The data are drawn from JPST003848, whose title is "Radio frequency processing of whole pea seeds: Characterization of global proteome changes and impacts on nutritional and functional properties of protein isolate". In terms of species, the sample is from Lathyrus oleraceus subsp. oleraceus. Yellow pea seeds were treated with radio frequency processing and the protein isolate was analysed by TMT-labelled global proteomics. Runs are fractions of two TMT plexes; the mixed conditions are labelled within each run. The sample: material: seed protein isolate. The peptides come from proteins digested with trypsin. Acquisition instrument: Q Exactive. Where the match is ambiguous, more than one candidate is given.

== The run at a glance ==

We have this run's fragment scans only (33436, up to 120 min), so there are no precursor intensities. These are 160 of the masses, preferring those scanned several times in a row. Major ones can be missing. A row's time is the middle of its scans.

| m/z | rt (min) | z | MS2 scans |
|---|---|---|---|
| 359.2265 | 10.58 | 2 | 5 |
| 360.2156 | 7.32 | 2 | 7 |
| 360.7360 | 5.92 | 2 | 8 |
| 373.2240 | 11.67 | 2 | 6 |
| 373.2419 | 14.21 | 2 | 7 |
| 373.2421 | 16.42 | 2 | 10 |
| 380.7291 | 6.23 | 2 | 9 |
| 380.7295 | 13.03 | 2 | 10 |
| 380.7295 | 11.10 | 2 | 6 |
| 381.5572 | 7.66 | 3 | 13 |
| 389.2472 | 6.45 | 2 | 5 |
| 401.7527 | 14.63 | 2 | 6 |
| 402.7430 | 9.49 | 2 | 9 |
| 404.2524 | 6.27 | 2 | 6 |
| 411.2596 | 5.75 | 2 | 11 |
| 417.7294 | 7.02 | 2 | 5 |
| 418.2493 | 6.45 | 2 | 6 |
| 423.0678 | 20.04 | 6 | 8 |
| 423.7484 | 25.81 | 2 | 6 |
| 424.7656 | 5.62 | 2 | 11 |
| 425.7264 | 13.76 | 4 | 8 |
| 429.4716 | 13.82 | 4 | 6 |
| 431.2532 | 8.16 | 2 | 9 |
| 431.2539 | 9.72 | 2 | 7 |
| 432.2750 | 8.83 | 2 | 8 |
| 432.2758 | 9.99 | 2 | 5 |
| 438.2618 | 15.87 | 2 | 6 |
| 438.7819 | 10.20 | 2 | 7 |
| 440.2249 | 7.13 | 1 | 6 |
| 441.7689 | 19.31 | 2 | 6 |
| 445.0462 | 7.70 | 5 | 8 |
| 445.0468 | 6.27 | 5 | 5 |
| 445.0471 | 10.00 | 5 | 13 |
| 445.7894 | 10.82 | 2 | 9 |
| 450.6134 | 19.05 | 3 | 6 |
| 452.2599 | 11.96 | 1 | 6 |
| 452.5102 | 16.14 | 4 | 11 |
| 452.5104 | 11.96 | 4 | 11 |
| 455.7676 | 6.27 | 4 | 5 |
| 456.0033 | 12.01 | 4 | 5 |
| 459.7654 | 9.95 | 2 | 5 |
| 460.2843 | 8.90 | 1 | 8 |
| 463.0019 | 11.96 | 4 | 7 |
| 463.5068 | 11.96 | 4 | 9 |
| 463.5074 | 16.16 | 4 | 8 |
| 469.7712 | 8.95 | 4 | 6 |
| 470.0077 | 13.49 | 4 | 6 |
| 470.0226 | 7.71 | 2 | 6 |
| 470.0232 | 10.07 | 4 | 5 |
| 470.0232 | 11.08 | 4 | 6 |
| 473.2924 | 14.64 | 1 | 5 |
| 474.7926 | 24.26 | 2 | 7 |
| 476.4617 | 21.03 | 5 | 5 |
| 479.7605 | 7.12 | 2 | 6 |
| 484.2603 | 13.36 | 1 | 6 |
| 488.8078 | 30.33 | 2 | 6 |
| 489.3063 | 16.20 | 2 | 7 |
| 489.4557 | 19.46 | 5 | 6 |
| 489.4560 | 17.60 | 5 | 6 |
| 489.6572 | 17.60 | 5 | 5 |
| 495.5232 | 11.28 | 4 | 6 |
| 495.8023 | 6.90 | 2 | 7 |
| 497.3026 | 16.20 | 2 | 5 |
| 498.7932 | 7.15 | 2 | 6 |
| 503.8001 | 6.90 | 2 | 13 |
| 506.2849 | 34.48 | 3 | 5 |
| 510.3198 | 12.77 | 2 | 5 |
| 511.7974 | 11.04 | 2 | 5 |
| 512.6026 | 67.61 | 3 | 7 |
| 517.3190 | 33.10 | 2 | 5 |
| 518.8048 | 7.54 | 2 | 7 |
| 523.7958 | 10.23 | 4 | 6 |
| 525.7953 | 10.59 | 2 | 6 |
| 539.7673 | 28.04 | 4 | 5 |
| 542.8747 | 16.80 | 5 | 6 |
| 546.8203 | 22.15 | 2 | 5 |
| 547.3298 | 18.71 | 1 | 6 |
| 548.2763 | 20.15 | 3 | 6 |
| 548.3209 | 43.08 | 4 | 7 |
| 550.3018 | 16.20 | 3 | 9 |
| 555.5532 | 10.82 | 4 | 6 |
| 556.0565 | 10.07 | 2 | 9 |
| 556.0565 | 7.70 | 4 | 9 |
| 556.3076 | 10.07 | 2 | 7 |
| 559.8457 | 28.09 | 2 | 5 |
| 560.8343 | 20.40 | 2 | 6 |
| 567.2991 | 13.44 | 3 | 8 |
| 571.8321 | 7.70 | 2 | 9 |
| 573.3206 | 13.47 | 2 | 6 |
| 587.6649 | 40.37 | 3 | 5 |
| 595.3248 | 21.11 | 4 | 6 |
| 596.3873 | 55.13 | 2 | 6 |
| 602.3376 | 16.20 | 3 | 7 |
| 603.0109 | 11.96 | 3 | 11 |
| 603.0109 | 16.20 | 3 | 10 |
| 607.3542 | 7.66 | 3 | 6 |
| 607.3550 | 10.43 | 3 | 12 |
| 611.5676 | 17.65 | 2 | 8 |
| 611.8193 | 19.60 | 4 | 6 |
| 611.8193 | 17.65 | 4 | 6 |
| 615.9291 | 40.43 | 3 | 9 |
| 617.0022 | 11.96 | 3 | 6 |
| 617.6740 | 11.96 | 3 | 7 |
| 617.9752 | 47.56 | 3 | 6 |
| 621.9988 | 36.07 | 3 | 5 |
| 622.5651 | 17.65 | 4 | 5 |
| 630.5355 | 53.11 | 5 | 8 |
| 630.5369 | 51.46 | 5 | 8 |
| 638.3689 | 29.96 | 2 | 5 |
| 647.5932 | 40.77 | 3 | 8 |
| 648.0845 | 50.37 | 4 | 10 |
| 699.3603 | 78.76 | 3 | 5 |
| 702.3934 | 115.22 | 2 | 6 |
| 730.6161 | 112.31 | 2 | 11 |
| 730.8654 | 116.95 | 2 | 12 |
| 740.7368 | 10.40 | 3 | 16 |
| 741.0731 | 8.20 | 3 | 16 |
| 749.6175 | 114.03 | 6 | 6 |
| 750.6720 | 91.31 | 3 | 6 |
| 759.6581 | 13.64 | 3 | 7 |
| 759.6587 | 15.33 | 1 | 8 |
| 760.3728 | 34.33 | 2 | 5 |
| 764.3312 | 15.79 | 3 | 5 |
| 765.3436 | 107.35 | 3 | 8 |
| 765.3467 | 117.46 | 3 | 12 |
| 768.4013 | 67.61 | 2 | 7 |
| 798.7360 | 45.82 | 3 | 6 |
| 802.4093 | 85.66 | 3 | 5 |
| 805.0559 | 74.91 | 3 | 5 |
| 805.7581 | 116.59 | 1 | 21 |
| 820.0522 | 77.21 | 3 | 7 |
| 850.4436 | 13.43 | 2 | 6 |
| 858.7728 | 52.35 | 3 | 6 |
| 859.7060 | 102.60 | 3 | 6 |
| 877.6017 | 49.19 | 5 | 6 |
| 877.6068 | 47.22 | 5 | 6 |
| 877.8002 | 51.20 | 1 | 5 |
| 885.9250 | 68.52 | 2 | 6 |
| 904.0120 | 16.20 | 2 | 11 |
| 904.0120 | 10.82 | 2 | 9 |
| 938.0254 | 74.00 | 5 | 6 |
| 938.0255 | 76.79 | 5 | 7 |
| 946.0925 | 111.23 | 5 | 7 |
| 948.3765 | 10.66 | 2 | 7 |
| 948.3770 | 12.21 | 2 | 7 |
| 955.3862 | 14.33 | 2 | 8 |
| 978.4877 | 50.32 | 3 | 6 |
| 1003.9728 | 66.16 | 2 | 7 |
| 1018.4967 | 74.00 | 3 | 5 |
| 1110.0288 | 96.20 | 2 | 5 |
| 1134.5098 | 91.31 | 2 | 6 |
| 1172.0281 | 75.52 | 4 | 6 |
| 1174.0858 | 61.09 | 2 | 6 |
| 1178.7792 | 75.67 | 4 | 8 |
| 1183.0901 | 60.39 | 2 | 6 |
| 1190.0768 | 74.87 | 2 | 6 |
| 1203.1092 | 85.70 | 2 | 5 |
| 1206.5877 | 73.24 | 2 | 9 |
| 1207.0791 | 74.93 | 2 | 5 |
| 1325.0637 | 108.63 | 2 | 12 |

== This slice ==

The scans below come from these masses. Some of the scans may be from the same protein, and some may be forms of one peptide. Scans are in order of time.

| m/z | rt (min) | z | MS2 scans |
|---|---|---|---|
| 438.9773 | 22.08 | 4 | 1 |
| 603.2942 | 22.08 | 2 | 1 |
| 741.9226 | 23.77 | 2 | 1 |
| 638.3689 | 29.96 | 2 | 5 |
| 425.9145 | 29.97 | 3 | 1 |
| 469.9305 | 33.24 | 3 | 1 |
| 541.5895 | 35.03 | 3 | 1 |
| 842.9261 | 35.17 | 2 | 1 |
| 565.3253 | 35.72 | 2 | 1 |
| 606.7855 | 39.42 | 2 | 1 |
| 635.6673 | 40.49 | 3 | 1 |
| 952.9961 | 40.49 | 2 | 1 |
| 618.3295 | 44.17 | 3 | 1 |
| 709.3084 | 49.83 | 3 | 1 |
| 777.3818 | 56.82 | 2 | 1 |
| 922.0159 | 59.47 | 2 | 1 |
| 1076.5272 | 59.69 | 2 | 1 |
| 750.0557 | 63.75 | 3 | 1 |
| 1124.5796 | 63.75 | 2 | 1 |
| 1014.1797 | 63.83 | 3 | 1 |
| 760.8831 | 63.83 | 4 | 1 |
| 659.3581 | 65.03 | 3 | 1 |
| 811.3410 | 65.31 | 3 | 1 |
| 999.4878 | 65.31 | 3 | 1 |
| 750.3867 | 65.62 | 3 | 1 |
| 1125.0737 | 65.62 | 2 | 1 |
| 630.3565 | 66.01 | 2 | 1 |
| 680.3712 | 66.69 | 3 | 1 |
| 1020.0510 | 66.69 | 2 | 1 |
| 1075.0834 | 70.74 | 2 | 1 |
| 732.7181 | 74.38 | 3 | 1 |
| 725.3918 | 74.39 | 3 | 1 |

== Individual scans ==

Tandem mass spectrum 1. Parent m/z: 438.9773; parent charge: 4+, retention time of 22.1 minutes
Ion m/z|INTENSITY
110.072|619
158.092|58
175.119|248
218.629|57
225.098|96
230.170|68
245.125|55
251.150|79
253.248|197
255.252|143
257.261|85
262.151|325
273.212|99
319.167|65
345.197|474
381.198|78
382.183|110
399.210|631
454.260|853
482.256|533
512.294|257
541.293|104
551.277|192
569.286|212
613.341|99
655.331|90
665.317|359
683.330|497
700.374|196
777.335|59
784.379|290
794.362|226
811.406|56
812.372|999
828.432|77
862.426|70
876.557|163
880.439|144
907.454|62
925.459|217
Sequence: [+229.1629]-DHSNELQSTLHSR, almost certain
Source protein: CBS domain-containing protein (KIW84_058323, A0A9D4X4N2)
Fragment matches: 110.072: H immonium, 158.092: y1-NH3, 175.119: y1, 225.098: int(HS), 230.170: whole tag, 245.125: y2-NH3, 251.150: int(LH), 262.151: y2, 345.197: b1, 381.198: y3-H2O, 382.183: y3-NH3, 399.210: y3, 454.260: a2, 482.256: b2, 512.294: y4, 541.293: a3, 551.277: b3-H2O, 569.286: b3, 613.341: y5, 665.317: b4-H2O, 683.330: b4, 700.374: y6, 784.379: a5, 794.362: b5-H2O, 811.406: y7-NH3, 812.372: b5, 828.432: y7, 907.454: b6-H2O, 925.459: b6

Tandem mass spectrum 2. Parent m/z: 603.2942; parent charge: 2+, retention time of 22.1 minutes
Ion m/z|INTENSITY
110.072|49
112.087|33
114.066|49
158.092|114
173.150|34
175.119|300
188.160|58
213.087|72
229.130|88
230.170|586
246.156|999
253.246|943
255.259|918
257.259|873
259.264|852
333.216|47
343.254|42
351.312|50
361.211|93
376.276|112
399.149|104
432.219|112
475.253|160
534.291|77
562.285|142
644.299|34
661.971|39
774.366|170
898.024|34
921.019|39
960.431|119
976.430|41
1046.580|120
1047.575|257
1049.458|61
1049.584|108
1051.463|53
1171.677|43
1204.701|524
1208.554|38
Sequence: [+229.1629]-MNSPDADAR, highly likely
Source protein: Transmembrane protein (KIW84_061411, A0A9D4W477)
Fragment matches: 112.087: R-NH3 immonium, 158.092: y1-NH3, 175.119: y1, 229.130: y2-NH3, 230.170: whole tag, 246.156: y2, 333.216: a1, 361.211: b1, 399.149: int(PDAD), 432.219: y4, 475.253: b2, 534.291: a3, 562.285: b3, 644.299: y6, 774.366: b5, 960.431: b7

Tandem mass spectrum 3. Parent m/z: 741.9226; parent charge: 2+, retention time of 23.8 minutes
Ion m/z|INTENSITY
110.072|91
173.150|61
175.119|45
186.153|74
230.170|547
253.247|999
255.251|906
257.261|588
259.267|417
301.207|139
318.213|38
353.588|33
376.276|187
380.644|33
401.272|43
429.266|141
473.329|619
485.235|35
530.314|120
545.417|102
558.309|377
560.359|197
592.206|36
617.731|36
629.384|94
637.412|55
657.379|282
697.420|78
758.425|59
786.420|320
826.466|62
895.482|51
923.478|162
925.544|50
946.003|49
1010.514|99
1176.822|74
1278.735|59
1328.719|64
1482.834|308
Sequence: [+229.1629]-AQEVEHSPK[+229.1629], almost certain
Source protein: Poly [ADP-ribose] polymerase (KIW84_074439, A0A9D4VTX5)
Fragment matches: 110.072: H immonium, 230.170: whole tag, 301.207: b1, 376.276: y1, 401.272: a2, 429.266: b2, 473.329: y2, 530.314: a3, 558.309: b3, 560.359: y3, 629.384: a4, 657.379: b4, 697.420: y4, 758.425: a5, 786.420: b5, 826.466: y5, 895.482: a6, 923.478: b6, 1010.514: b7, 1482.834: precursor

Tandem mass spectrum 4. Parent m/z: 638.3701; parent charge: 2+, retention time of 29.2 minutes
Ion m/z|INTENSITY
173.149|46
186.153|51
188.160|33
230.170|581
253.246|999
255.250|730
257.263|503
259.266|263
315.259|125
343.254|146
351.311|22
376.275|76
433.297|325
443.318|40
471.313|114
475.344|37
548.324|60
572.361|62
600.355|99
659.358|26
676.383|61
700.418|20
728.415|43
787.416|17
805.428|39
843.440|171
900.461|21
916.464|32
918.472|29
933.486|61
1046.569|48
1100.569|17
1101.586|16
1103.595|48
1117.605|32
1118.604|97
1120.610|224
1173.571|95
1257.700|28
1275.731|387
Sequence: [+229.1629]-LQEQDGK[+229.1629], almost certain
Source protein: Poly [ADP-ribose] polymerase (KIW84_074439, A0A9D4VTX5)
Fragment matches: 230.170: whole tag, 315.259: a1, 343.254: b1, 376.275: y1, 433.297: y2, 443.318: a2, 471.313: b2, 548.324: y3, 572.361: a3, 600.355: b3, 659.358: y4-NH3, 676.383: y4, 700.418: a4, 728.415: b4, 787.416: y5-H2O, 805.428: y5, 843.440: b5, 900.461: b6, 916.464: y6-NH3, 933.486: y6, 1275.731: precursor

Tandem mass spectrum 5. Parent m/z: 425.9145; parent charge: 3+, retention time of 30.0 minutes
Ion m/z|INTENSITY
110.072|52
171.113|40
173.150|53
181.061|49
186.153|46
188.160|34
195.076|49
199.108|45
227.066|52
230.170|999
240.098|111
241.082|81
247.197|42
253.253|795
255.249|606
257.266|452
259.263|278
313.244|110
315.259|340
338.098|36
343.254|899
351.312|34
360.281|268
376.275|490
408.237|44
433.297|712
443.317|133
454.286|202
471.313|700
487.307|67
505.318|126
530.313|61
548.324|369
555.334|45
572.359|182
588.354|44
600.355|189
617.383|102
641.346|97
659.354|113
The same neutral mass as scan 4, at another charge. The peaks in common include scan 4's b1, b2, b3, y1, y2 and y3.
Sequence: [+229.1629]-LQEQDGK[+229.1629], almost certain
Source protein: Poly [ADP-ribose] polymerase (KIW84_074439, A0A9D4VTX5)
Fragment matches: 230.170: whole tag, 315.259: a1, 343.254: b1, 376.275: y1, 433.297: y2, 443.317: a2, 454.286: b2-NH3, 471.313: b2, 530.313: y3-H2O, 548.324: y3, 572.359: a3, 600.355: b3, 659.354: y4-NH3

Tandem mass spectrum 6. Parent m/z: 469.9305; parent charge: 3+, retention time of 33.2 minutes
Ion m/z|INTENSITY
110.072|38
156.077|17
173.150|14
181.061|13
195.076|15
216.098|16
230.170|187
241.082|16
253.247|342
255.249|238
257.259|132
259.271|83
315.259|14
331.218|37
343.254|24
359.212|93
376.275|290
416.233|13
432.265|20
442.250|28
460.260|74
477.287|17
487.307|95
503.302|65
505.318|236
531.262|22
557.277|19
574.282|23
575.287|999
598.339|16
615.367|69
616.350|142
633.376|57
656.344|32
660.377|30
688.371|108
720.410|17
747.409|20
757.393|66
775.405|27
Sequence: [+229.1629]-ETDLSQEK[+229.1629], almost certain
Source protein: Aminopeptidase (KIW84_051242, A0A9D4WJM1)
Fragment matches: 216.098: int(SQ), 230.170: whole tag, 331.218: a1, 359.212: b1, 376.275: y1, 432.265: a2, 442.250: b2-H2O, 460.260: b2, 487.307: y2-H2O, 505.318: y2, 557.277: b3-H2O, 575.287: b3, 615.367: y3-H2O, 616.350: y3-NH3, 633.376: y3, 660.377: a4, 688.371: b4, 720.410: y4, 747.409: a5, 757.393: b5-H2O, 775.405: b5

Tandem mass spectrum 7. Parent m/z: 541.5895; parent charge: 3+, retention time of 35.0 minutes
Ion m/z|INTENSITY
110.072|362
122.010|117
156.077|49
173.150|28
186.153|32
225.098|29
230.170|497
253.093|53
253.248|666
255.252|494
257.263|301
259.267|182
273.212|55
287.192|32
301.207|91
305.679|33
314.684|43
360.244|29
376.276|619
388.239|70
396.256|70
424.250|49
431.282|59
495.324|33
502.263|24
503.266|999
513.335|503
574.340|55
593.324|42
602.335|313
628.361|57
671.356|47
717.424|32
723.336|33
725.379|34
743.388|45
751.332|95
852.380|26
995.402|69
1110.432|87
Sequence: [+229.1629]-ASDVC[+45.9877]EDDHK[+229.1629], highly likely
Source protein: CBS domain-containing protein (KIW84_058323, A0A9D4X4N2)
Fragment matches: 110.072: H immonium, 225.098: int(DH-CO), 230.170: whole tag, 253.093: int(DH), 273.212: a1, 301.207: b1, 305.679: y3-H2O²⁺, 314.684: y3²⁺, 360.244: a2, 376.276: y1, 388.239: b2, 495.324: y2-H2O, 503.266: b3, 513.335: y2, 574.340: a4, 602.335: b4, 628.361: y3, 723.336: a5, 725.379: y4-H2O, 743.388: y4, 751.332: b5, 995.402: b7, 1110.432: b8

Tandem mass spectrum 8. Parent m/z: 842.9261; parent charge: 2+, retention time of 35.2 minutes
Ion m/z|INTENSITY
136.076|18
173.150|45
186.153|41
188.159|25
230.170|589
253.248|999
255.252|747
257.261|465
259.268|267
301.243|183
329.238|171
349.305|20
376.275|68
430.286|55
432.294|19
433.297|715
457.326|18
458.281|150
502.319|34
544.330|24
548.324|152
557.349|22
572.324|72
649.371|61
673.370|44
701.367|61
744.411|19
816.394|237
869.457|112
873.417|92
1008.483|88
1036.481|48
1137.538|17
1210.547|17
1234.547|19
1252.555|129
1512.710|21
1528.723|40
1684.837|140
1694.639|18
Sequence: [+229.1629]-VENEDGYTN[+0.9840]GK[+229.1629], almost certain
Source protein: Poly [ADP-ribose] polymerase (KIW84_074439, A0A9D4VTX5)
Fragment matches: 136.076: Y immonium, 230.170: whole tag, 301.243: a1, 329.238: b1, 376.275: y1, 430.286: a2, 433.297: y2, 458.281: b2, 544.330: a3, 548.324: y3, 572.324: b3, 649.371: y4, 673.370: a4, 701.367: b4, 816.394: b5, 869.457: y6, 873.417: b6, 1008.483: a7, 1036.481: b7, 1210.547: y9-NH3, 1234.547: b9-H2O, 1252.555: b9, 1684.837: precursor

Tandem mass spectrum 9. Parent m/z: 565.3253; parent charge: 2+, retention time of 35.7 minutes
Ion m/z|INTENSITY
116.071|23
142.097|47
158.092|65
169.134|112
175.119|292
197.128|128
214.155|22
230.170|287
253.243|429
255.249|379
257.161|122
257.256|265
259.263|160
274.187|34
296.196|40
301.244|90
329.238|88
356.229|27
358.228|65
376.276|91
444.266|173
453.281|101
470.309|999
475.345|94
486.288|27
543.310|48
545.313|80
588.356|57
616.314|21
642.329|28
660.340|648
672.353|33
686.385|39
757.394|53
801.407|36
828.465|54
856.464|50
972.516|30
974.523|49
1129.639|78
Sequence: [+229.1629]-VDTDPVVR, almost certain
Source protein: Uncharacterized protein (KIW84_046434, A0A9D5AVJ2)
Fragment matches: 158.092: y1-NH3, 169.134: int(PV-CO), 175.119: y1, 197.128: int(PV), 230.170: whole tag, 257.161: y2-NH3, 274.187: y2, 296.196: int(PVV), 301.244: a1, 329.238: b1, 356.229: y3-NH3, 444.266: b2, 453.281: y4-NH3, 470.309: y4, 545.313: b3, 642.329: b4-H2O, 660.340: b4, 686.385: y6, 757.394: b5, 801.407: y7, 828.465: a6, 856.464: b6, 1129.639: precursor

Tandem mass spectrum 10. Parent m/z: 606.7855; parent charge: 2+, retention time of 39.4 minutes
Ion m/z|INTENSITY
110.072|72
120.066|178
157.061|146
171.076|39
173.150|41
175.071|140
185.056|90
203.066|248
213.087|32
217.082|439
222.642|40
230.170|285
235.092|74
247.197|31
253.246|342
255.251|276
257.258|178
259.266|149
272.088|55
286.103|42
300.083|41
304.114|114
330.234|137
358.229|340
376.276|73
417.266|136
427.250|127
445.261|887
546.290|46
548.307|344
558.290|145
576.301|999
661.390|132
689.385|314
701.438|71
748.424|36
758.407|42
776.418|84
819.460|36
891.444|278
Sequence: [+229.1629]-QSMLSDSDT, almost certain
Source protein: CBS domain-containing protein (KIW84_058323, A0A9D4X4N2)
Fragment matches: 120.066: y1, 175.071: int(SD-CO), 185.056: int(SD-H2O), 203.066: int(SD), 217.082: y2-H2O, 230.170: whole tag, 235.092: y2, 304.114: y3-H2O, 330.234: a1, 358.229: b1, 417.266: a2, 427.250: b2-H2O, 445.261: b2, 548.307: a3, 558.290: b3-H2O, 576.301: b3, 661.390: a4, 689.385: b4, 748.424: a5, 758.407: b5-H2O, 776.418: b5, 891.444: b6

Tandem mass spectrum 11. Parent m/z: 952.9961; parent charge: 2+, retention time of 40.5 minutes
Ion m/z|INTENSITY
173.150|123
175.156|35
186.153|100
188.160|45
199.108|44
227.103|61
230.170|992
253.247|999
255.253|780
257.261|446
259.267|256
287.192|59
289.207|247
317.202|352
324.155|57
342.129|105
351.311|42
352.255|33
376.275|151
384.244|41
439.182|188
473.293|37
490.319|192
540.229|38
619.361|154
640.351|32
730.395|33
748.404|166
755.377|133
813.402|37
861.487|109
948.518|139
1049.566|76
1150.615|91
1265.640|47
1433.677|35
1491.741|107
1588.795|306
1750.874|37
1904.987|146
Sequence: [+229.1629]-SPPEDTTSLEENK[+229.1629], almost certain
Source protein: Poly [ADP-ribose] polymerase (KIW84_074439, A0A9D4VTX5)
Fragment matches: 230.170: whole tag, 289.207: a1, 317.202: b1, 324.155: int(PPE), 342.129: int(PED), 376.275: y1, 439.182: int(PPED), 473.293: y2-NH3, 490.319: y2, 540.229: int(PPEDT), 619.361: y3, 640.351: b4, 730.395: y4-H2O, 748.404: y4, 755.377: b5, 861.487: y5, 948.518: y6, 1049.566: y7, 1150.615: y8, 1265.640: y9, 1491.741: y11, 1588.795: y12, 1904.987: precursor

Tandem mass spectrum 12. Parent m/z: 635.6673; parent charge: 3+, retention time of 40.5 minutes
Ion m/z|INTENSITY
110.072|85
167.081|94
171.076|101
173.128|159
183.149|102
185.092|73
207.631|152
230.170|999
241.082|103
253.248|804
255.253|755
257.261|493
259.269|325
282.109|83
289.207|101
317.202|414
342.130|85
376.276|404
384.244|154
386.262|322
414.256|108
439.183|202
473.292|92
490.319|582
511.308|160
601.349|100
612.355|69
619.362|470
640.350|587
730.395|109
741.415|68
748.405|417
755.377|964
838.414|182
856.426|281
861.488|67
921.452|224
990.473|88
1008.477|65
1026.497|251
The same neutral mass as scan 11, at another charge and at about the same time. Shared peaks include that scan's b1, b4, b5, y1, y2, y3, y4 and y5.
Sequence: [+229.1629]-SPPEDTTSLEENK[+229.1629], almost certain
Source protein: Poly [ADP-ribose] polymerase (KIW84_074439, A0A9D4VTX5)
Fragment matches: 230.170: whole tag, 289.207: a1, 317.202: b1, 342.130: int(PED), 376.276: y1, 386.262: a2, 414.256: b2, 439.183: int(PPED), 473.292: y2-NH3, 490.319: y2, 511.308: b3, 601.349: y3-H2O, 612.355: a4, 619.362: y3, 640.350: b4, 730.395: y4-H2O, 748.405: y4, 755.377: b5, 838.414: b6-H2O, 856.426: b6, 861.488: y5, 1026.497: b8-H2O

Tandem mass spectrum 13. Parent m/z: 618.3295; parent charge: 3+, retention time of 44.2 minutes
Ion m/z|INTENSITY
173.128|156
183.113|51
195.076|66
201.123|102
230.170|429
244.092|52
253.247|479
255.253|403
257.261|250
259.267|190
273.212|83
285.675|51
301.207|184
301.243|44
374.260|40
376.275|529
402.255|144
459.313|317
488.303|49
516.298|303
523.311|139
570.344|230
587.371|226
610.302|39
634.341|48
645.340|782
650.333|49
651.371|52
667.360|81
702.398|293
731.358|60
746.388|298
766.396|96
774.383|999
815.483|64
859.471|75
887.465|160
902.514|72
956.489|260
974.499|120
Sequence: [+229.1629]-ATNEELSLDQM[+15.9949]K[+229.1629], almost certain
Source protein: Poly [ADP-ribose] polymerase (KIW84_074439, A0A9D4VTX5)
Fragment matches: 173.128: int(LS-CO), 183.113: int(LS-H2O), 201.123: int(LS), 230.170: whole tag, 244.092: int(NE), 273.212: a1, 301.207: b1, 374.260: a2, 376.275: y1, 402.255: b2, 459.313: y2-CH4SO, 488.303: a3, 516.298: b3, 523.311: y2, 587.371: y3-CH4SO, 634.341: y3-NH3, 645.340: b4, 651.371: y3, 702.398: y4-CH4SO, 746.388: a5, 766.396: y4, 774.383: b5, 815.483: y5-CH4SO, 859.471: a6, 887.465: b6, 902.514: y6-CH4SO, 956.489: b7-H2O, 974.499: b7

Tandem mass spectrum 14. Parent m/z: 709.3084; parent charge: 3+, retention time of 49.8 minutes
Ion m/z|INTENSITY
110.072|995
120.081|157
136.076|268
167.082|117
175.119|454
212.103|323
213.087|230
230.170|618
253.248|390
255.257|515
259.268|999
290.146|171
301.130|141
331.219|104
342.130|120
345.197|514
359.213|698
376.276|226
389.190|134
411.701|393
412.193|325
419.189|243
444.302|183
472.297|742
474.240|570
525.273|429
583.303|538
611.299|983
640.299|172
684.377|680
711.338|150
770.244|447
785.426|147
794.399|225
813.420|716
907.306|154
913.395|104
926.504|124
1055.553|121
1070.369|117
Sequence: [+229.1629]-EIPDEIEYHSC[+45.9877]DEDR picked at isotope +1, highly likely
Source protein: Transmembrane protein (KIW84_061411, A0A9D4W477)
Fragment matches: 110.072: H immonium, 136.076: Y immonium, 175.119: y1, 213.087: int(PD), 230.170: whole tag, 290.146: y2, 301.130: int(YH), 331.219: a1, 342.130: int(PDE), 359.213: b1, 419.189: y3, 444.302: a2, 472.297: b2, 684.377: b4, 770.244: y6, 785.426: a5, 813.420: b5, 907.306: y7, 926.504: b6, 1055.553: b7, 1070.369: y8

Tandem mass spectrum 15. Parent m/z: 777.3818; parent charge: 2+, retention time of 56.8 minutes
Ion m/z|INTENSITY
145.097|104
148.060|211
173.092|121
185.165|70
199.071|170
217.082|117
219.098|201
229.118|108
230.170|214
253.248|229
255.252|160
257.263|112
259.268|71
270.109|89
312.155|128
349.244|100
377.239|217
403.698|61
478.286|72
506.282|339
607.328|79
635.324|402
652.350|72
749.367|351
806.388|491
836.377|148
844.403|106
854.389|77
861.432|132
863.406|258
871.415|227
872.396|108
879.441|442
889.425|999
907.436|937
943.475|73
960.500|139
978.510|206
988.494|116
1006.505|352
Sequence: [+229.1629]-FEENGTVIDTAE, almost certain
Source protein: Poly [ADP-ribose] polymerase (KIW84_074439, A0A9D4VTX5)
Fragment matches: 145.097: int(TA-CO), 148.060: y1, 173.092: int(TA), 199.071: int(DT-H2O), 217.082: int(DT), 219.098: y2, 229.118: int(ID), 230.170: whole tag, 349.244: a1, 377.239: b1, 478.286: a2, 506.282: b2, 607.328: a3, 635.324: b3, 749.367: b4, 806.388: b5, 879.441: a6, 889.425: b6-H2O, 907.436: b6, 978.510: a7, 988.494: b7-H2O, 1006.505: b7

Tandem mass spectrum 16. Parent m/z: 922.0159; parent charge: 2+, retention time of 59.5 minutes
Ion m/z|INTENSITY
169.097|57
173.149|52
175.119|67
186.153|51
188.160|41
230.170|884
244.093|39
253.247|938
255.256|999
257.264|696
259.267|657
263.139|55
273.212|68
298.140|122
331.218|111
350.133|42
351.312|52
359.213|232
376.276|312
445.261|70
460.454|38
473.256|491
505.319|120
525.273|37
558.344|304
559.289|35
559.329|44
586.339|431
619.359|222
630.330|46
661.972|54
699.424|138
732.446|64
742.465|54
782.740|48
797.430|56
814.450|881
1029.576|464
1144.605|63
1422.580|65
Sequence: [+229.1629]-ENLLDPAEINEK[+229.1629], almost certain
Source protein: Transmembrane protein (KIW84_061411, A0A9D4W477)
Fragment matches: 169.097: int(PA), 230.170: whole tag, 244.093: int(NE), 298.140: int(PAE), 331.218: a1, 359.213: b1, 376.276: y1, 445.261: a2, 473.256: b2, 505.319: y2, 558.344: a3, 586.339: b3, 619.359: y3, 699.424: b4, 732.446: y4, 797.430: b5-NH3, 814.450: b5, 1029.576: y7, 1144.605: y8

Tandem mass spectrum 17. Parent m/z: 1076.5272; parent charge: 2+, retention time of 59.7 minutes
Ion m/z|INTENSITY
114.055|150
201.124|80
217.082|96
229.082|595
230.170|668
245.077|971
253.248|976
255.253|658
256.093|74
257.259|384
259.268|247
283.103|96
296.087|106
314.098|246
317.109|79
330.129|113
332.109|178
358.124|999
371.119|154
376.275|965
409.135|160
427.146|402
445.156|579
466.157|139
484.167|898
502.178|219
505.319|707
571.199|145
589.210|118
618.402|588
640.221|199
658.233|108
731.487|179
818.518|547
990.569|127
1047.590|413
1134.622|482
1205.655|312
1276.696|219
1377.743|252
Sequence: [+42.0106]-ADESGSSVTAASGGDSLLEK[+229.1629], almost certain
Source protein: Reticulon-like protein (KIW84_045352, A0A9D4XIC9)
Fragment matches: 114.055: b1, 201.124: int(VT), 217.082: int(ES), 229.082: b2, 230.170: whole tag, 245.077: int(DE), 314.098: int(DES-H2O), 317.109: int(SGGD), 330.129: a3, 332.109: int(DES), 358.124: b3, 376.275: y1, 427.146: b4-H2O, 445.156: b4, 484.167: b5-H2O, 502.178: b5, 505.319: y2, 571.199: b6-H2O, 589.210: b6, 618.402: y3, 658.233: b7-H2O, 731.487: y4, 818.518: y5, 990.569: y7, 1047.590: y8, 1134.622: y9, 1205.655: y10, 1276.696: y11, 1377.743: y12

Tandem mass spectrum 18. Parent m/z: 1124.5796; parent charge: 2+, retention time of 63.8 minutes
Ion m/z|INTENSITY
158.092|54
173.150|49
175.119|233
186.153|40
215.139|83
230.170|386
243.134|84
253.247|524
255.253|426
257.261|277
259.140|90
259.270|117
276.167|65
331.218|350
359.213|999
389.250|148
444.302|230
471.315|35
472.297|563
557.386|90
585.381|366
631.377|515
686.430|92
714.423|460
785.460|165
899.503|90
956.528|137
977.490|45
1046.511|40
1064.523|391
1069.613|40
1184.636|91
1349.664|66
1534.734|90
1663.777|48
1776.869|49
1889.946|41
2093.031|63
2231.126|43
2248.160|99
Sequence: [+229.1629]-EILEANGLDSSGSDLEITR, almost certain
Source protein: Poly [ADP-ribose] polymerase (KIW84_074439, A0A9D4VTX5)
Fragment matches: 158.092: y1-NH3, 175.119: y1, 215.139: int(IT), 230.170: whole tag, 243.134: int(LE), 259.140: y2-NH3, 276.167: y2, 331.218: a1, 359.213: b1, 389.250: y3, 444.302: a2, 472.297: b2, 557.386: a3, 585.381: b3, 631.377: y5, 686.430: a4, 714.423: b4, 785.460: b5, 899.503: b6, 956.528: b7, 977.490: y9, 1046.511: y10-H2O, 1064.523: y10, 1069.613: b8, 1184.636: b9, 1349.664: y13, 1534.734: y15, 1663.777: y16, 1776.869: y17, 1889.946: y18, 2248.160: precursor

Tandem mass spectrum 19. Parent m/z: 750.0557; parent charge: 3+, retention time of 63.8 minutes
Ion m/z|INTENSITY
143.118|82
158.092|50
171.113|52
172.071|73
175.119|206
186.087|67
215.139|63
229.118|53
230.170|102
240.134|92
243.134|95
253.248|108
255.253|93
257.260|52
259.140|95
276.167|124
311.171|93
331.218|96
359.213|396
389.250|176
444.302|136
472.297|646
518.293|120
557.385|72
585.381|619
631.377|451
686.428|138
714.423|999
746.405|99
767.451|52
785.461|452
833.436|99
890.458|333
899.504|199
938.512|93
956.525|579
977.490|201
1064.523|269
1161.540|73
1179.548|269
Same neutral mass as scan 18, at another charge and at about the same time. Recurring here: scan 18's b6, b7, y1, y2, y3, y5, y9 and y10.
Sequence: [+229.1629]-EILEANGLDSSGSDLEITR, almost certain
Source protein: Poly [ADP-ribose] polymerase (KIW84_074439, A0A9D4VTX5)
Fragment matches: 143.118: int(GL-CO), 158.092: y1-NH3, 171.113: int(GL), 172.071: int(NG), 175.119: y1, 186.087: int(AN), 215.139: int(IT), 229.118: int(LD), 230.170: whole tag, 243.134: int(LE), 259.140: y2-NH3, 276.167: y2, 331.218: a1, 359.213: b1, 389.250: y3, 444.302: a2, 472.297: b2, 518.293: y4, 557.385: a3, 585.381: b3, 631.377: y5, 686.428: a4, 714.423: b4, 746.405: y6, 767.451: b5-H2O, 785.461: b5, 833.436: y7, 890.458: y8, 899.504: b6, 938.512: b7-H2O, 956.525: b7, 977.490: y9, 1064.523: y10, 1161.540: y11-H2O, 1179.548: y11

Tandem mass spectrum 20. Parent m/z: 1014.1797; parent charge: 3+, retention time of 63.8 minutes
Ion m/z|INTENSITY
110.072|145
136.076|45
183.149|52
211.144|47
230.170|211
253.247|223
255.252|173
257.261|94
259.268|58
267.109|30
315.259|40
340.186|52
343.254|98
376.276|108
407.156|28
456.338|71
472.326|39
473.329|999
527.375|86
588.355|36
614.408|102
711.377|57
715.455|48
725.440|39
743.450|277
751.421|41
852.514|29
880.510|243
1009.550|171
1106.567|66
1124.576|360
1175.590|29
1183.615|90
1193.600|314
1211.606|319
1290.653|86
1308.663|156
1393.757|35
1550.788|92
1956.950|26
Sequence: [+229.1629]-IIASEHEDSPLEYNEYAVYDPK[+229.1629], almost certain
Source protein: Poly [ADP-ribose] polymerase (KIW84_074439, A0A9D4VTX5)
Fragment matches: 110.072: H immonium, 136.076: Y immonium, 183.149: int(PL-CO), 211.144: int(PL), 230.170: whole tag, 267.109: int(EH), 315.259: a1, 340.186: int(PLE), 343.254: b1, 376.276: y1, 407.156: int(EYN), 456.338: b2, 473.329: y2, 527.375: b3, 588.355: y3, 614.408: b4, 711.377: b11²⁺, 715.455: a5, 725.440: b5-H2O, 743.450: b5, 751.421: y4, 852.514: a6, 880.510: b6, 1009.550: b7, 1106.567: b8-H2O, 1124.576: b8, 1183.615: a9, 1193.600: b9-H2O, 1211.606: b9, 1290.653: b10-H2O, 1308.663: b10, 1550.788: b12, 1956.950: b15

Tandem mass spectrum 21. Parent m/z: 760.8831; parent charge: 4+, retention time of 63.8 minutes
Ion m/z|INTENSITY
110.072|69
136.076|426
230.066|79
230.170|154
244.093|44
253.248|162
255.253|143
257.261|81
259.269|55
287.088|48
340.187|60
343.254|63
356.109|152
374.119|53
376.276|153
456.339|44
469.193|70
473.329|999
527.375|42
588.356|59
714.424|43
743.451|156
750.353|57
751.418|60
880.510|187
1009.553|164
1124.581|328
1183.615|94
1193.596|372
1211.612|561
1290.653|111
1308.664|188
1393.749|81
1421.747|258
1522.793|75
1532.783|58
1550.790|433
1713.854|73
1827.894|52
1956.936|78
Same neutral mass as scan 20, in a different charge state and at about the same time. Shared peaks include scan 20's b9, b10, b12, b15, y1, y2, y3 and y4.
Sequence: [+229.1629]-IIASEHEDSPLEYNEYAVYDPK[+229.1629], almost certain
Source protein: Poly [ADP-ribose] polymerase (KIW84_074439, A0A9D4VTX5)
Fragment matches: 110.072: H immonium, 136.076: Y immonium, 230.170: whole tag, 244.093: int(NE), 340.187: int(PLE), 343.254: b1, 376.276: y1, 456.339: b2, 473.329: y2, 527.375: b3, 588.356: y3, 743.451: b5, 751.418: y4, 880.510: b6, 1009.553: b7, 1124.581: b8, 1183.615: a9, 1193.596: b9-H2O, 1211.612: b9, 1290.653: b10-H2O, 1308.664: b10, 1393.749: a11, 1421.747: b11, 1522.793: a12, 1532.783: b12-H2O, 1550.790: b12, 1713.854: b13, 1827.894: b14, 1956.936: b15

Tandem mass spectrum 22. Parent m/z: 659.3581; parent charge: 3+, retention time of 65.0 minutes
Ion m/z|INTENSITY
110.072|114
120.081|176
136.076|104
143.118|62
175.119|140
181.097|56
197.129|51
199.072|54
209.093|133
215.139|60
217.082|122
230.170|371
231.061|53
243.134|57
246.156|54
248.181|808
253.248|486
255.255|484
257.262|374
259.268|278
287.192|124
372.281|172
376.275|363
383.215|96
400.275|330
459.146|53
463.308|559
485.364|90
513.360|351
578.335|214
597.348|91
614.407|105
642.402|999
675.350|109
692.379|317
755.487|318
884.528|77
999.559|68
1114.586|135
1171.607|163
Sequence: [+229.1629]-GILELEDDGLNDSK[+229.1629], almost certain
Source protein: Transmembrane protein (KIW84_061411, A0A9D4W477)
Fragment matches: 215.139: int(LE-CO), 230.170: whole tag, 231.061: int(DD), 243.134: int(LE), 287.192: b1, 372.281: a2, 376.275: y1, 400.275: b2, 463.308: y2, 485.364: a3, 513.360: b3, 578.335: y3, 614.407: a4, 642.402: b4, 675.350: y4-NH3, 692.379: y4, 755.487: b5, 884.528: b6, 999.559: b7, 1114.586: b8, 1171.607: b9

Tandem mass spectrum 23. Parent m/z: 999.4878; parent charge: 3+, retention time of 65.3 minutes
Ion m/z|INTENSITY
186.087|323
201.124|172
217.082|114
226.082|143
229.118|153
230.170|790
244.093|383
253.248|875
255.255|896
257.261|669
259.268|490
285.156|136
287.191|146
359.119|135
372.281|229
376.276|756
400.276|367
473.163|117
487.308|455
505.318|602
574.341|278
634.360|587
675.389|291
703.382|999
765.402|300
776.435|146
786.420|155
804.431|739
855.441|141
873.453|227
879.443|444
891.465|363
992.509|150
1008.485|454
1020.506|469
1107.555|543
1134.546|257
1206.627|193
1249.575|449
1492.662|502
Sequence: [+229.1629]-GISSETSENDQDIGQVVENMEEK[+229.1629], almost certain
Source protein: Transmembrane protein (KIW84_061411, A0A9D4W477)
Fragment matches: 186.087: int(GQ), 201.124: int(IS), 217.082: int(SE), 226.082: int(EN-H2O), 229.118: int(DI), 230.170: whole tag, 244.093: int(EN), 285.156: int(GQV), 287.191: b1, 359.119: int(END), 372.281: a2, 376.276: y1, 400.276: b2, 473.163: int(NDQD), 487.308: b3, 505.318: y2, 574.341: b4, 634.360: y3, 675.389: a5, 703.382: b5, 765.402: y4, 776.435: a6, 786.420: b6-H2O, 804.431: b6, 873.453: b7-H2O, 879.443: y5, 891.465: b7, 992.509: a8, 1008.485: y6, 1020.506: b8, 1107.555: y7, 1134.546: b9, 1206.627: y8, 1249.575: b10, 1492.662: b12

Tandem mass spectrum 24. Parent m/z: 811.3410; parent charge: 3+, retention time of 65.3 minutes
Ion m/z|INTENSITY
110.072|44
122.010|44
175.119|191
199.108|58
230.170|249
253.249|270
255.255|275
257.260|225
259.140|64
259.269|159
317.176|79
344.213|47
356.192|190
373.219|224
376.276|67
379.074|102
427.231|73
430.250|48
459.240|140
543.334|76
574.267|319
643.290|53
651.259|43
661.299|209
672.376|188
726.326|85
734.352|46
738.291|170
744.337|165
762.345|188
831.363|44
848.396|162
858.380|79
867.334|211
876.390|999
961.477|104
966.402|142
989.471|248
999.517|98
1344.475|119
Sequence: [+229.1629]-NDDSTNIVC[+45.9877]NDVESC[+45.9877]EPTR, highly likely
Source protein: Transmembrane protein (KIW84_061411, A0A9D4W477)
Fragment matches: 175.119: y1, 199.108: int(PT), 230.170: whole tag, 259.140: y2-NH3, 344.213: b1, 356.192: y3-NH3, 373.219: y3, 379.074: int(C[+45.9877]ND), 459.240: b2, 574.267: b3, 643.290: b4-H2O, 651.259: y5, 661.299: b4, 734.352: a5, 738.291: y6, 744.337: b5-H2O, 762.345: b5, 848.396: a6, 858.380: b6-H2O, 867.334: y7, 876.390: b6, 961.477: a7, 966.402: y8, 989.471: b7, 1344.475: y11

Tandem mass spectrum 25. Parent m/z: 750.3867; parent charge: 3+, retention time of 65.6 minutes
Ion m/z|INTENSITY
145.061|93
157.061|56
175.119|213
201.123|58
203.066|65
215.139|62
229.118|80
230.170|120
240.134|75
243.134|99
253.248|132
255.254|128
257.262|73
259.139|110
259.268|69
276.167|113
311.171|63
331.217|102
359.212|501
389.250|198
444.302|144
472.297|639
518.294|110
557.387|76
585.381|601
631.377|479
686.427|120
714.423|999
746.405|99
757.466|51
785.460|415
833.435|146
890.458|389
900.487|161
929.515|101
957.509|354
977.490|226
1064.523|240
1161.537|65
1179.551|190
Relative to scan 19, this peptide measures about 0.99 Da heavier. The peaks in common include scan 19's y4, y5, y6, y7, y8, y9, y10 and y11. Moved by the same mass: scan 19's b6 to 900.487, b7 to 957.509.
Sequence: [+229.1629]-EILEAN[+0.9840]GLDSSGSDLEITR, almost certain
Source protein: Poly [ADP-ribose] polymerase (KIW84_074439, A0A9D4VTX5)
Fragment matches: 145.061: int(SG), 175.119: y1, 201.123: int(LD-CO), 203.066: int(DS), 215.139: int(IT), 229.118: int(LD), 230.170: whole tag, 243.134: int(LE), 259.139: y2-NH3, 276.167: y2, 331.217: a1, 359.212: b1, 389.250: y3, 444.302: a2, 472.297: b2, 518.294: y4, 557.387: a3, 585.381: b3, 631.377: y5, 686.427: a4, 714.423: b4, 746.405: y6, 757.466: a5, 785.460: b5, 833.435: y7, 890.458: y8, 900.487: b6, 929.515: a7, 957.509: b7, 977.490: y9, 1064.523: y10, 1161.537: y11-H2O, 1179.551: y11

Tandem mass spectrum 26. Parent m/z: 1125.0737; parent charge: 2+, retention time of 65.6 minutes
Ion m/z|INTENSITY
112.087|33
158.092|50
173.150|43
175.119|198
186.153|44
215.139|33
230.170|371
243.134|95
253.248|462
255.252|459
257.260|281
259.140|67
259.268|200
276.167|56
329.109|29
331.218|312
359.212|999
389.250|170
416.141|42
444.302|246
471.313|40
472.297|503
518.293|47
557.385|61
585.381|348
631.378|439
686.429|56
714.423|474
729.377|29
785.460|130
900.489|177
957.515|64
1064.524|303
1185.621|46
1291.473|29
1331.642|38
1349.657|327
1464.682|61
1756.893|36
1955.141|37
Same neutral mass as scan 25, in a different charge state and at about the same time. Shared peaks include scan 25's b6, b7, y1, y2, y3, y4, y5 and y10.
Sequence: [+229.1629]-EILEAN[+0.9840]GLDSSGSDLEITR, almost certain
Source protein: Poly [ADP-ribose] polymerase (KIW84_074439, A0A9D4VTX5)
Fragment matches: 112.087: R-NH3 immonium, 158.092: y1-NH3, 175.119: y1, 215.139: int(IT), 230.170: whole tag, 243.134: int(LE), 259.140: y2-NH3, 276.167: y2, 331.218: a1, 359.212: b1, 389.250: y3, 444.302: a2, 472.297: b2, 518.293: y4, 557.385: a3, 585.381: b3, 631.378: y5, 686.429: a4, 714.423: b4, 729.377: y6-NH3, 785.460: b5, 900.489: b6, 957.515: b7, 1064.524: y10, 1185.621: b9, 1331.642: y13-H2O, 1349.657: y13, 1464.682: y14

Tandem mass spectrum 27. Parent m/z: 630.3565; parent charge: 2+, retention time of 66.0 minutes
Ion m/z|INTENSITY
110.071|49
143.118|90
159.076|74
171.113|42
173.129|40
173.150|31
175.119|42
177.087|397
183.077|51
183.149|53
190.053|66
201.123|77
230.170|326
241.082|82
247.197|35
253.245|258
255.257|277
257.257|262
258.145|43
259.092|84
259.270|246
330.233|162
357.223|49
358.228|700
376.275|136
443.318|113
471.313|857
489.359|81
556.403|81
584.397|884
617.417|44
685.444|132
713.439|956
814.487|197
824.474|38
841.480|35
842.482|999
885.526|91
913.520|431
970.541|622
Sequence: [+229.1629]-QLLEEAGLSA, almost certain
Source protein: ACB domain-containing protein (KIW84_075869, A0A9D4VWG6)
Fragment matches: 143.118: int(GL-CO), 159.076: y2-H2O, 171.113: int(GL), 173.129: int(LS-CO), 177.087: y2, 201.123: int(LS), 230.170: whole tag, 241.082: int(EE-H2O), 258.145: int(GLS), 259.092: int(EE), 330.233: a1, 358.228: b1, 443.318: a2, 471.313: b2, 556.403: a3, 584.397: b3, 685.444: a4, 713.439: b4, 814.487: a5, 824.474: b5-H2O, 842.482: b5, 885.526: a6, 913.520: b6, 970.541: b7

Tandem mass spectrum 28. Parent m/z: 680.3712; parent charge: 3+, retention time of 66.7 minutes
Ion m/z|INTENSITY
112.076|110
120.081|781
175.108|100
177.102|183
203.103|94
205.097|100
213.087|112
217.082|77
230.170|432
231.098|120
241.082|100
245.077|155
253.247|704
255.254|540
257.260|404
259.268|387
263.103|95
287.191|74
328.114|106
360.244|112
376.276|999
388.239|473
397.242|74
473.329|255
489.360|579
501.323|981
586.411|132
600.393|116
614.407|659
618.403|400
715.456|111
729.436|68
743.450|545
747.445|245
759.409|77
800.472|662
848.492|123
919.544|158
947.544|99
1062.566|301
Sequence: [+229.1629]-GTIIEGFDETEELK[+229.1629], almost certain
Source protein: Transmembrane protein (KIW84_061411, A0A9D4W477)
Fragment matches: 120.081: F immonium, 177.102: int(GF-CO), 203.103: int(ET-CO), 205.097: int(GF), 213.087: int(ET-H2O), 217.082: int(DE-CO), 230.170: whole tag, 231.098: int(ET), 245.077: int(DE), 263.103: int(FD), 287.191: b1, 360.244: a2, 376.276: y1, 388.239: b2, 473.329: a3, 489.360: y2, 501.323: b3, 586.411: a4, 600.393: y3-H2O, 614.407: b4, 618.403: y3, 715.456: a5, 729.436: y4-H2O, 743.450: b5, 747.445: y4, 800.472: b6, 848.492: y5, 919.544: a7, 947.544: b7, 1062.566: b8

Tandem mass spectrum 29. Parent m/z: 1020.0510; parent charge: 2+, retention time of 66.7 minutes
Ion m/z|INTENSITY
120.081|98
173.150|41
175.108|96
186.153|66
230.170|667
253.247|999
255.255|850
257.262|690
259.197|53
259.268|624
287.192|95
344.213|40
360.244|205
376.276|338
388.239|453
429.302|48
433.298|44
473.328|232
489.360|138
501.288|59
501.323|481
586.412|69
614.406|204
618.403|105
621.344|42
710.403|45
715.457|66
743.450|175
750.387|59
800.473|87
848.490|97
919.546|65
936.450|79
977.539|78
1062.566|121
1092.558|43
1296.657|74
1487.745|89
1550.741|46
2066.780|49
Same neutral mass as scan 28, in a different charge state and at about the same time. Shared peaks include scan 28's b4, b5, b6, b8, y1, y2, y3 and y5.
Sequence: [+229.1629]-GTIIEGFDETEELK[+229.1629], almost certain
Source protein: Transmembrane protein (KIW84_061411, A0A9D4W477)
Fragment matches: 120.081: F immonium, 230.170: whole tag, 259.197: a1, 287.192: b1, 360.244: a2, 376.276: y1, 388.239: b2, 473.328: a3, 489.360: y2, 501.323: b3, 586.412: a4, 614.406: b4, 618.403: y3, 715.457: a5, 743.450: b5, 800.473: b6, 848.490: y5, 977.539: y6, 1062.566: b8, 1092.558: y7, 1296.657: y9, 1550.741: b12

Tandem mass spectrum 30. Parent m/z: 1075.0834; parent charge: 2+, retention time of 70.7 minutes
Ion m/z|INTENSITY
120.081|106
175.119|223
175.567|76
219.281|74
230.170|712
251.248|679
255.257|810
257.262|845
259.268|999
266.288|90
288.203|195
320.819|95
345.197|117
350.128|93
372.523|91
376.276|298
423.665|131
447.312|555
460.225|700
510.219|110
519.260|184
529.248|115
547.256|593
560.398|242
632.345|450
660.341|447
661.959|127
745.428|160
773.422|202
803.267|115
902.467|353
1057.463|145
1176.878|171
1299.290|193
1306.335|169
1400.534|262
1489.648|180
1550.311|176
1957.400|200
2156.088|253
Sequence: [+229.1629]-DDSIIEASTLDEAIAK[+229.1629], highly likely
Source protein: Coiled-coil domain-containing protein (KIW84_050018, A0A9D5ABG0)
Fragment matches: 230.170: whole tag, 345.197: b1, 376.276: y1, 447.312: y2, 460.225: b2, 519.260: a3, 529.248: b3-H2O, 547.256: b3, 560.398: y3, 632.345: a4, 660.341: b4, 745.428: a5, 773.422: b5, 902.467: b6

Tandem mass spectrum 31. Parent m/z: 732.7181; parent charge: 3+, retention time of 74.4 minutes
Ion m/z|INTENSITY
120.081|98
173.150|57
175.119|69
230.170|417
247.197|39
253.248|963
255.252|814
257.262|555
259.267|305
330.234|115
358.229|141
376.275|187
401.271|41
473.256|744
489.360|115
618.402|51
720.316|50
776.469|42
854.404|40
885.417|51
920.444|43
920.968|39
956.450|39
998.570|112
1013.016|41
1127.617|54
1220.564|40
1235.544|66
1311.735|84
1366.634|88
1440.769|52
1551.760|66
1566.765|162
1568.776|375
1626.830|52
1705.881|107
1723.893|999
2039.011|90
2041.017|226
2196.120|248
Sequence: [+229.1629]-QDPGEEAIESLSAELK[+229.1629] with a sodium ion in place of a proton (+21.982 Da); the site is not settled, highly likely
Source protein: Poly [ADP-ribose] polymerase (KIW84_074439, A0A9D4VTX5)
Fragment matches: 230.170: whole tag, 330.234: a1, 358.229: b1, 376.275: y1, 473.256: b2, 489.360: y2, 618.402: y3, 776.469: y5, 885.417: b6, 956.450: b7, 1127.617: y8, 1220.564: b9, 1311.735: y10, 1440.769: y11, 1626.830: y13, 1705.881: y14-H2O, 1723.893: y14

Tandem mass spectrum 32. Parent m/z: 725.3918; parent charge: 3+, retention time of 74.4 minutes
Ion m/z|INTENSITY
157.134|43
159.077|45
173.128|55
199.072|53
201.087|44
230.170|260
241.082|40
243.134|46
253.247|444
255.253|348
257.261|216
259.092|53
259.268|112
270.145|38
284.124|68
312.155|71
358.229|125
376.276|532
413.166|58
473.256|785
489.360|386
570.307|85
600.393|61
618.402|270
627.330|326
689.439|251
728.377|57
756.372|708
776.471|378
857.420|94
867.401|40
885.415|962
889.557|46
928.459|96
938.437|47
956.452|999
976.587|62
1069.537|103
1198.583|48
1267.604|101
Relative to scan 31, this peptide measures about 21.98 Da lighter. Recurring here: that scan's b1, b2, b6, b7, y1, y2, y3 and y5. Moved by the same mass: scan 31's b9 to 1198.583.
Sequence: [+229.1629]-QDPGEEAIESLSAELK[+229.1629], almost certain
Source protein: Poly [ADP-ribose] polymerase (KIW84_074439, A0A9D4VTX5)
Fragment matches: 159.077: int(SA), 201.087: int(EA), 230.170: whole tag, 241.082: int(EE-H2O), 243.134: int(IE), 259.092: int(EE), 284.124: int(PGE), 358.229: b1, 376.276: y1, 413.166: int(PGEE), 473.256: b2, 489.360: y2, 570.307: b3, 600.393: y3-H2O, 618.402: y3, 627.330: b4, 689.439: y4, 728.377: a5, 756.372: b5, 776.471: y5, 857.420: a6, 867.401: b6-H2O, 885.415: b6, 889.557: y6, 928.459: a7, 938.437: b7-H2O, 956.452: b7, 976.587: y7, 1069.537: b8, 1198.583: b9, 1267.604: b10-H2O

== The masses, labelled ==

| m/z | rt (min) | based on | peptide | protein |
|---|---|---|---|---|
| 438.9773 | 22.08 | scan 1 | [+229.1629]-DHSNELQSTLHSR | CBS domain-containing protein (A0A9D4X4N2) |
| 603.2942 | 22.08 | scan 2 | [+229.1629]-MNSPDADAR | Transmembrane protein (A0A9D4W477) |
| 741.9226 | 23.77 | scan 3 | [+229.1629]-AQEVEHSPK[+229.1629] | Poly [ADP-ribose] polymerase (A0A9D4VTX5) |
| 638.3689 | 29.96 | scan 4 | [+229.1629]-LQEQDGK[+229.1629] | Poly [ADP-ribose] polymerase (A0A9D4VTX5) |
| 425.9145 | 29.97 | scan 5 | [+229.1629]-LQEQDGK[+229.1629] | Poly [ADP-ribose] polymerase (A0A9D4VTX5) |
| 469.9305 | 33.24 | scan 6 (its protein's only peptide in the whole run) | [+229.1629]-ETDLSQEK[+229.1629] | Aminopeptidase (A0A9D4WJM1) (rests on one peptide) |
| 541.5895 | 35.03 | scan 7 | [+229.1629]-ASDVC[+45.9877]EDDHK[+229.1629] | CBS domain-containing protein (A0A9D4X4N2) |
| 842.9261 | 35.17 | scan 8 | [+229.1629]-VENEDGYTN[+0.9840]GK[+229.1629] | Poly [ADP-ribose] polymerase (A0A9D4VTX5) |
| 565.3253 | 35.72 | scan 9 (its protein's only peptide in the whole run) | [+229.1629]-VDTDPVVR | Uncharacterized protein (A0A9D5AVJ2) (rests on one peptide) |
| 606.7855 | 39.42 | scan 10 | [+229.1629]-QSMLSDSDT | CBS domain-containing protein (A0A9D4X4N2) |
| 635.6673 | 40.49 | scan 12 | [+229.1629]-SPPEDTTSLEENK[+229.1629] | Poly [ADP-ribose] polymerase (A0A9D4VTX5) |
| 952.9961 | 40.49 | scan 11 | [+229.1629]-SPPEDTTSLEENK[+229.1629] | Poly [ADP-ribose] polymerase (A0A9D4VTX5) |
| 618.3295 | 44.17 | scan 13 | [+229.1629]-ATNEELSLDQM[+15.9949]K[+229.1629] | Poly [ADP-ribose] polymerase (A0A9D4VTX5) |
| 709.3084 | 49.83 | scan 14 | [+229.1629]-EIPDEIEYHSC[+45.9877]DEDR picked at isotope +1 | Transmembrane protein (A0A9D4W477) |
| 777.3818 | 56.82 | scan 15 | [+229.1629]-FEENGTVIDTAE | Poly [ADP-ribose] polymerase (A0A9D4VTX5) |
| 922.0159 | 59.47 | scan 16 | [+229.1629]-ENLLDPAEINEK[+229.1629] | Transmembrane protein (A0A9D4W477) |
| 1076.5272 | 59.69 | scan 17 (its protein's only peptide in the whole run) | [+42.0106]-ADESGSSVTAASGGDSLLEK[+229.1629] | Reticulon-like protein (A0A9D4XIC9) (rests on one peptide) |
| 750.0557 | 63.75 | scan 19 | [+229.1629]-EILEANGLDSSGSDLEITR | Poly [ADP-ribose] polymerase (A0A9D4VTX5) |
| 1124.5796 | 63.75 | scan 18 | [+229.1629]-EILEANGLDSSGSDLEITR | Poly [ADP-ribose] polymerase (A0A9D4VTX5) |
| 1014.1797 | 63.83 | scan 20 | [+229.1629]-IIASEHEDSPLEYNEYAVYDPK[+229.1629] | Poly [ADP-ribose] polymerase (A0A9D4VTX5) |
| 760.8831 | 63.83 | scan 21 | [+229.1629]-IIASEHEDSPLEYNEYAVYDPK[+229.1629] | Poly [ADP-ribose] polymerase (A0A9D4VTX5) |
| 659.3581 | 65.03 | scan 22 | [+229.1629]-GILELEDDGLNDSK[+229.1629] | Transmembrane protein (A0A9D4W477) |
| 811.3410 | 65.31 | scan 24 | [+229.1629]-NDDSTNIVC[+45.9877]NDVESC[+45.9877]EPTR | Transmembrane protein (A0A9D4W477) |
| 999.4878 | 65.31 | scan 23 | [+229.1629]-GISSETSENDQDIGQVVENMEEK[+229.1629] | Transmembrane protein (A0A9D4W477) |
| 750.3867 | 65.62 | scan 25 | [+229.1629]-EILEAN[+0.9840]GLDSSGSDLEITR | Poly [ADP-ribose] polymerase (A0A9D4VTX5) |
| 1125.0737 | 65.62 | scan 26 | [+229.1629]-EILEAN[+0.9840]GLDSSGSDLEITR | Poly [ADP-ribose] polymerase (A0A9D4VTX5) |
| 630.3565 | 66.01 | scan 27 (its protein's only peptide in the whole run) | [+229.1629]-QLLEEAGLSA | ACB domain-containing protein (A0A9D4VWG6) (rests on one peptide) |
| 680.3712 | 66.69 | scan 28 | [+229.1629]-GTIIEGFDETEELK[+229.1629] | Transmembrane protein (A0A9D4W477) |
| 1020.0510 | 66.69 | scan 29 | [+229.1629]-GTIIEGFDETEELK[+229.1629] | Transmembrane protein (A0A9D4W477) |
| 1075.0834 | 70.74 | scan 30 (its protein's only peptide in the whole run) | [+229.1629]-DDSIIEASTLDEAIAK[+229.1629] | Coiled-coil domain-containing protein (A0A9D5ABG0) (rests on one peptide) |
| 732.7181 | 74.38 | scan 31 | [+229.1629]-QDPGEEAIESLSAELK[+229.1629] with a sodium ion in place of a proton (+21.982 Da) (unlocalised) | Poly [ADP-ribose] polymerase (A0A9D4VTX5) |
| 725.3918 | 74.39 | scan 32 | [+229.1629]-QDPGEEAIESLSAELK[+229.1629] | Poly [ADP-ribose] polymerase (A0A9D4VTX5) |

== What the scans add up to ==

- Scans 1, 7 and 10: 3 peptides of CBS domain-containing protein (KIW84_058323, A0A9D4X4N2). These scans cover residues 205-217, 258-267 and 379-387 of its 387 residues.
- Scans 2, 14, 16, 22, 23, 24, 28 and 29: 7 peptides of Transmembrane protein (KIW84_061411, A0A9D4W477). These scans cover residues 193-206, 256-278, 307-339, 404-412, 738-752 and 858-869 of its 885 residues.
- Scans 3, 4, 5, 8, 11, 12, 13, 15, 18, 19, 20, 21, 25, 26, 31 and 32: 9 peptides of Poly [ADP-ribose] polymerase (KIW84_074439, A0A9D4VTX5). These scans cover residues 31-39, 43-53, 68-98, 291-306, 319-325, 727-739, 769-790 and 802-813 of its 813 residues.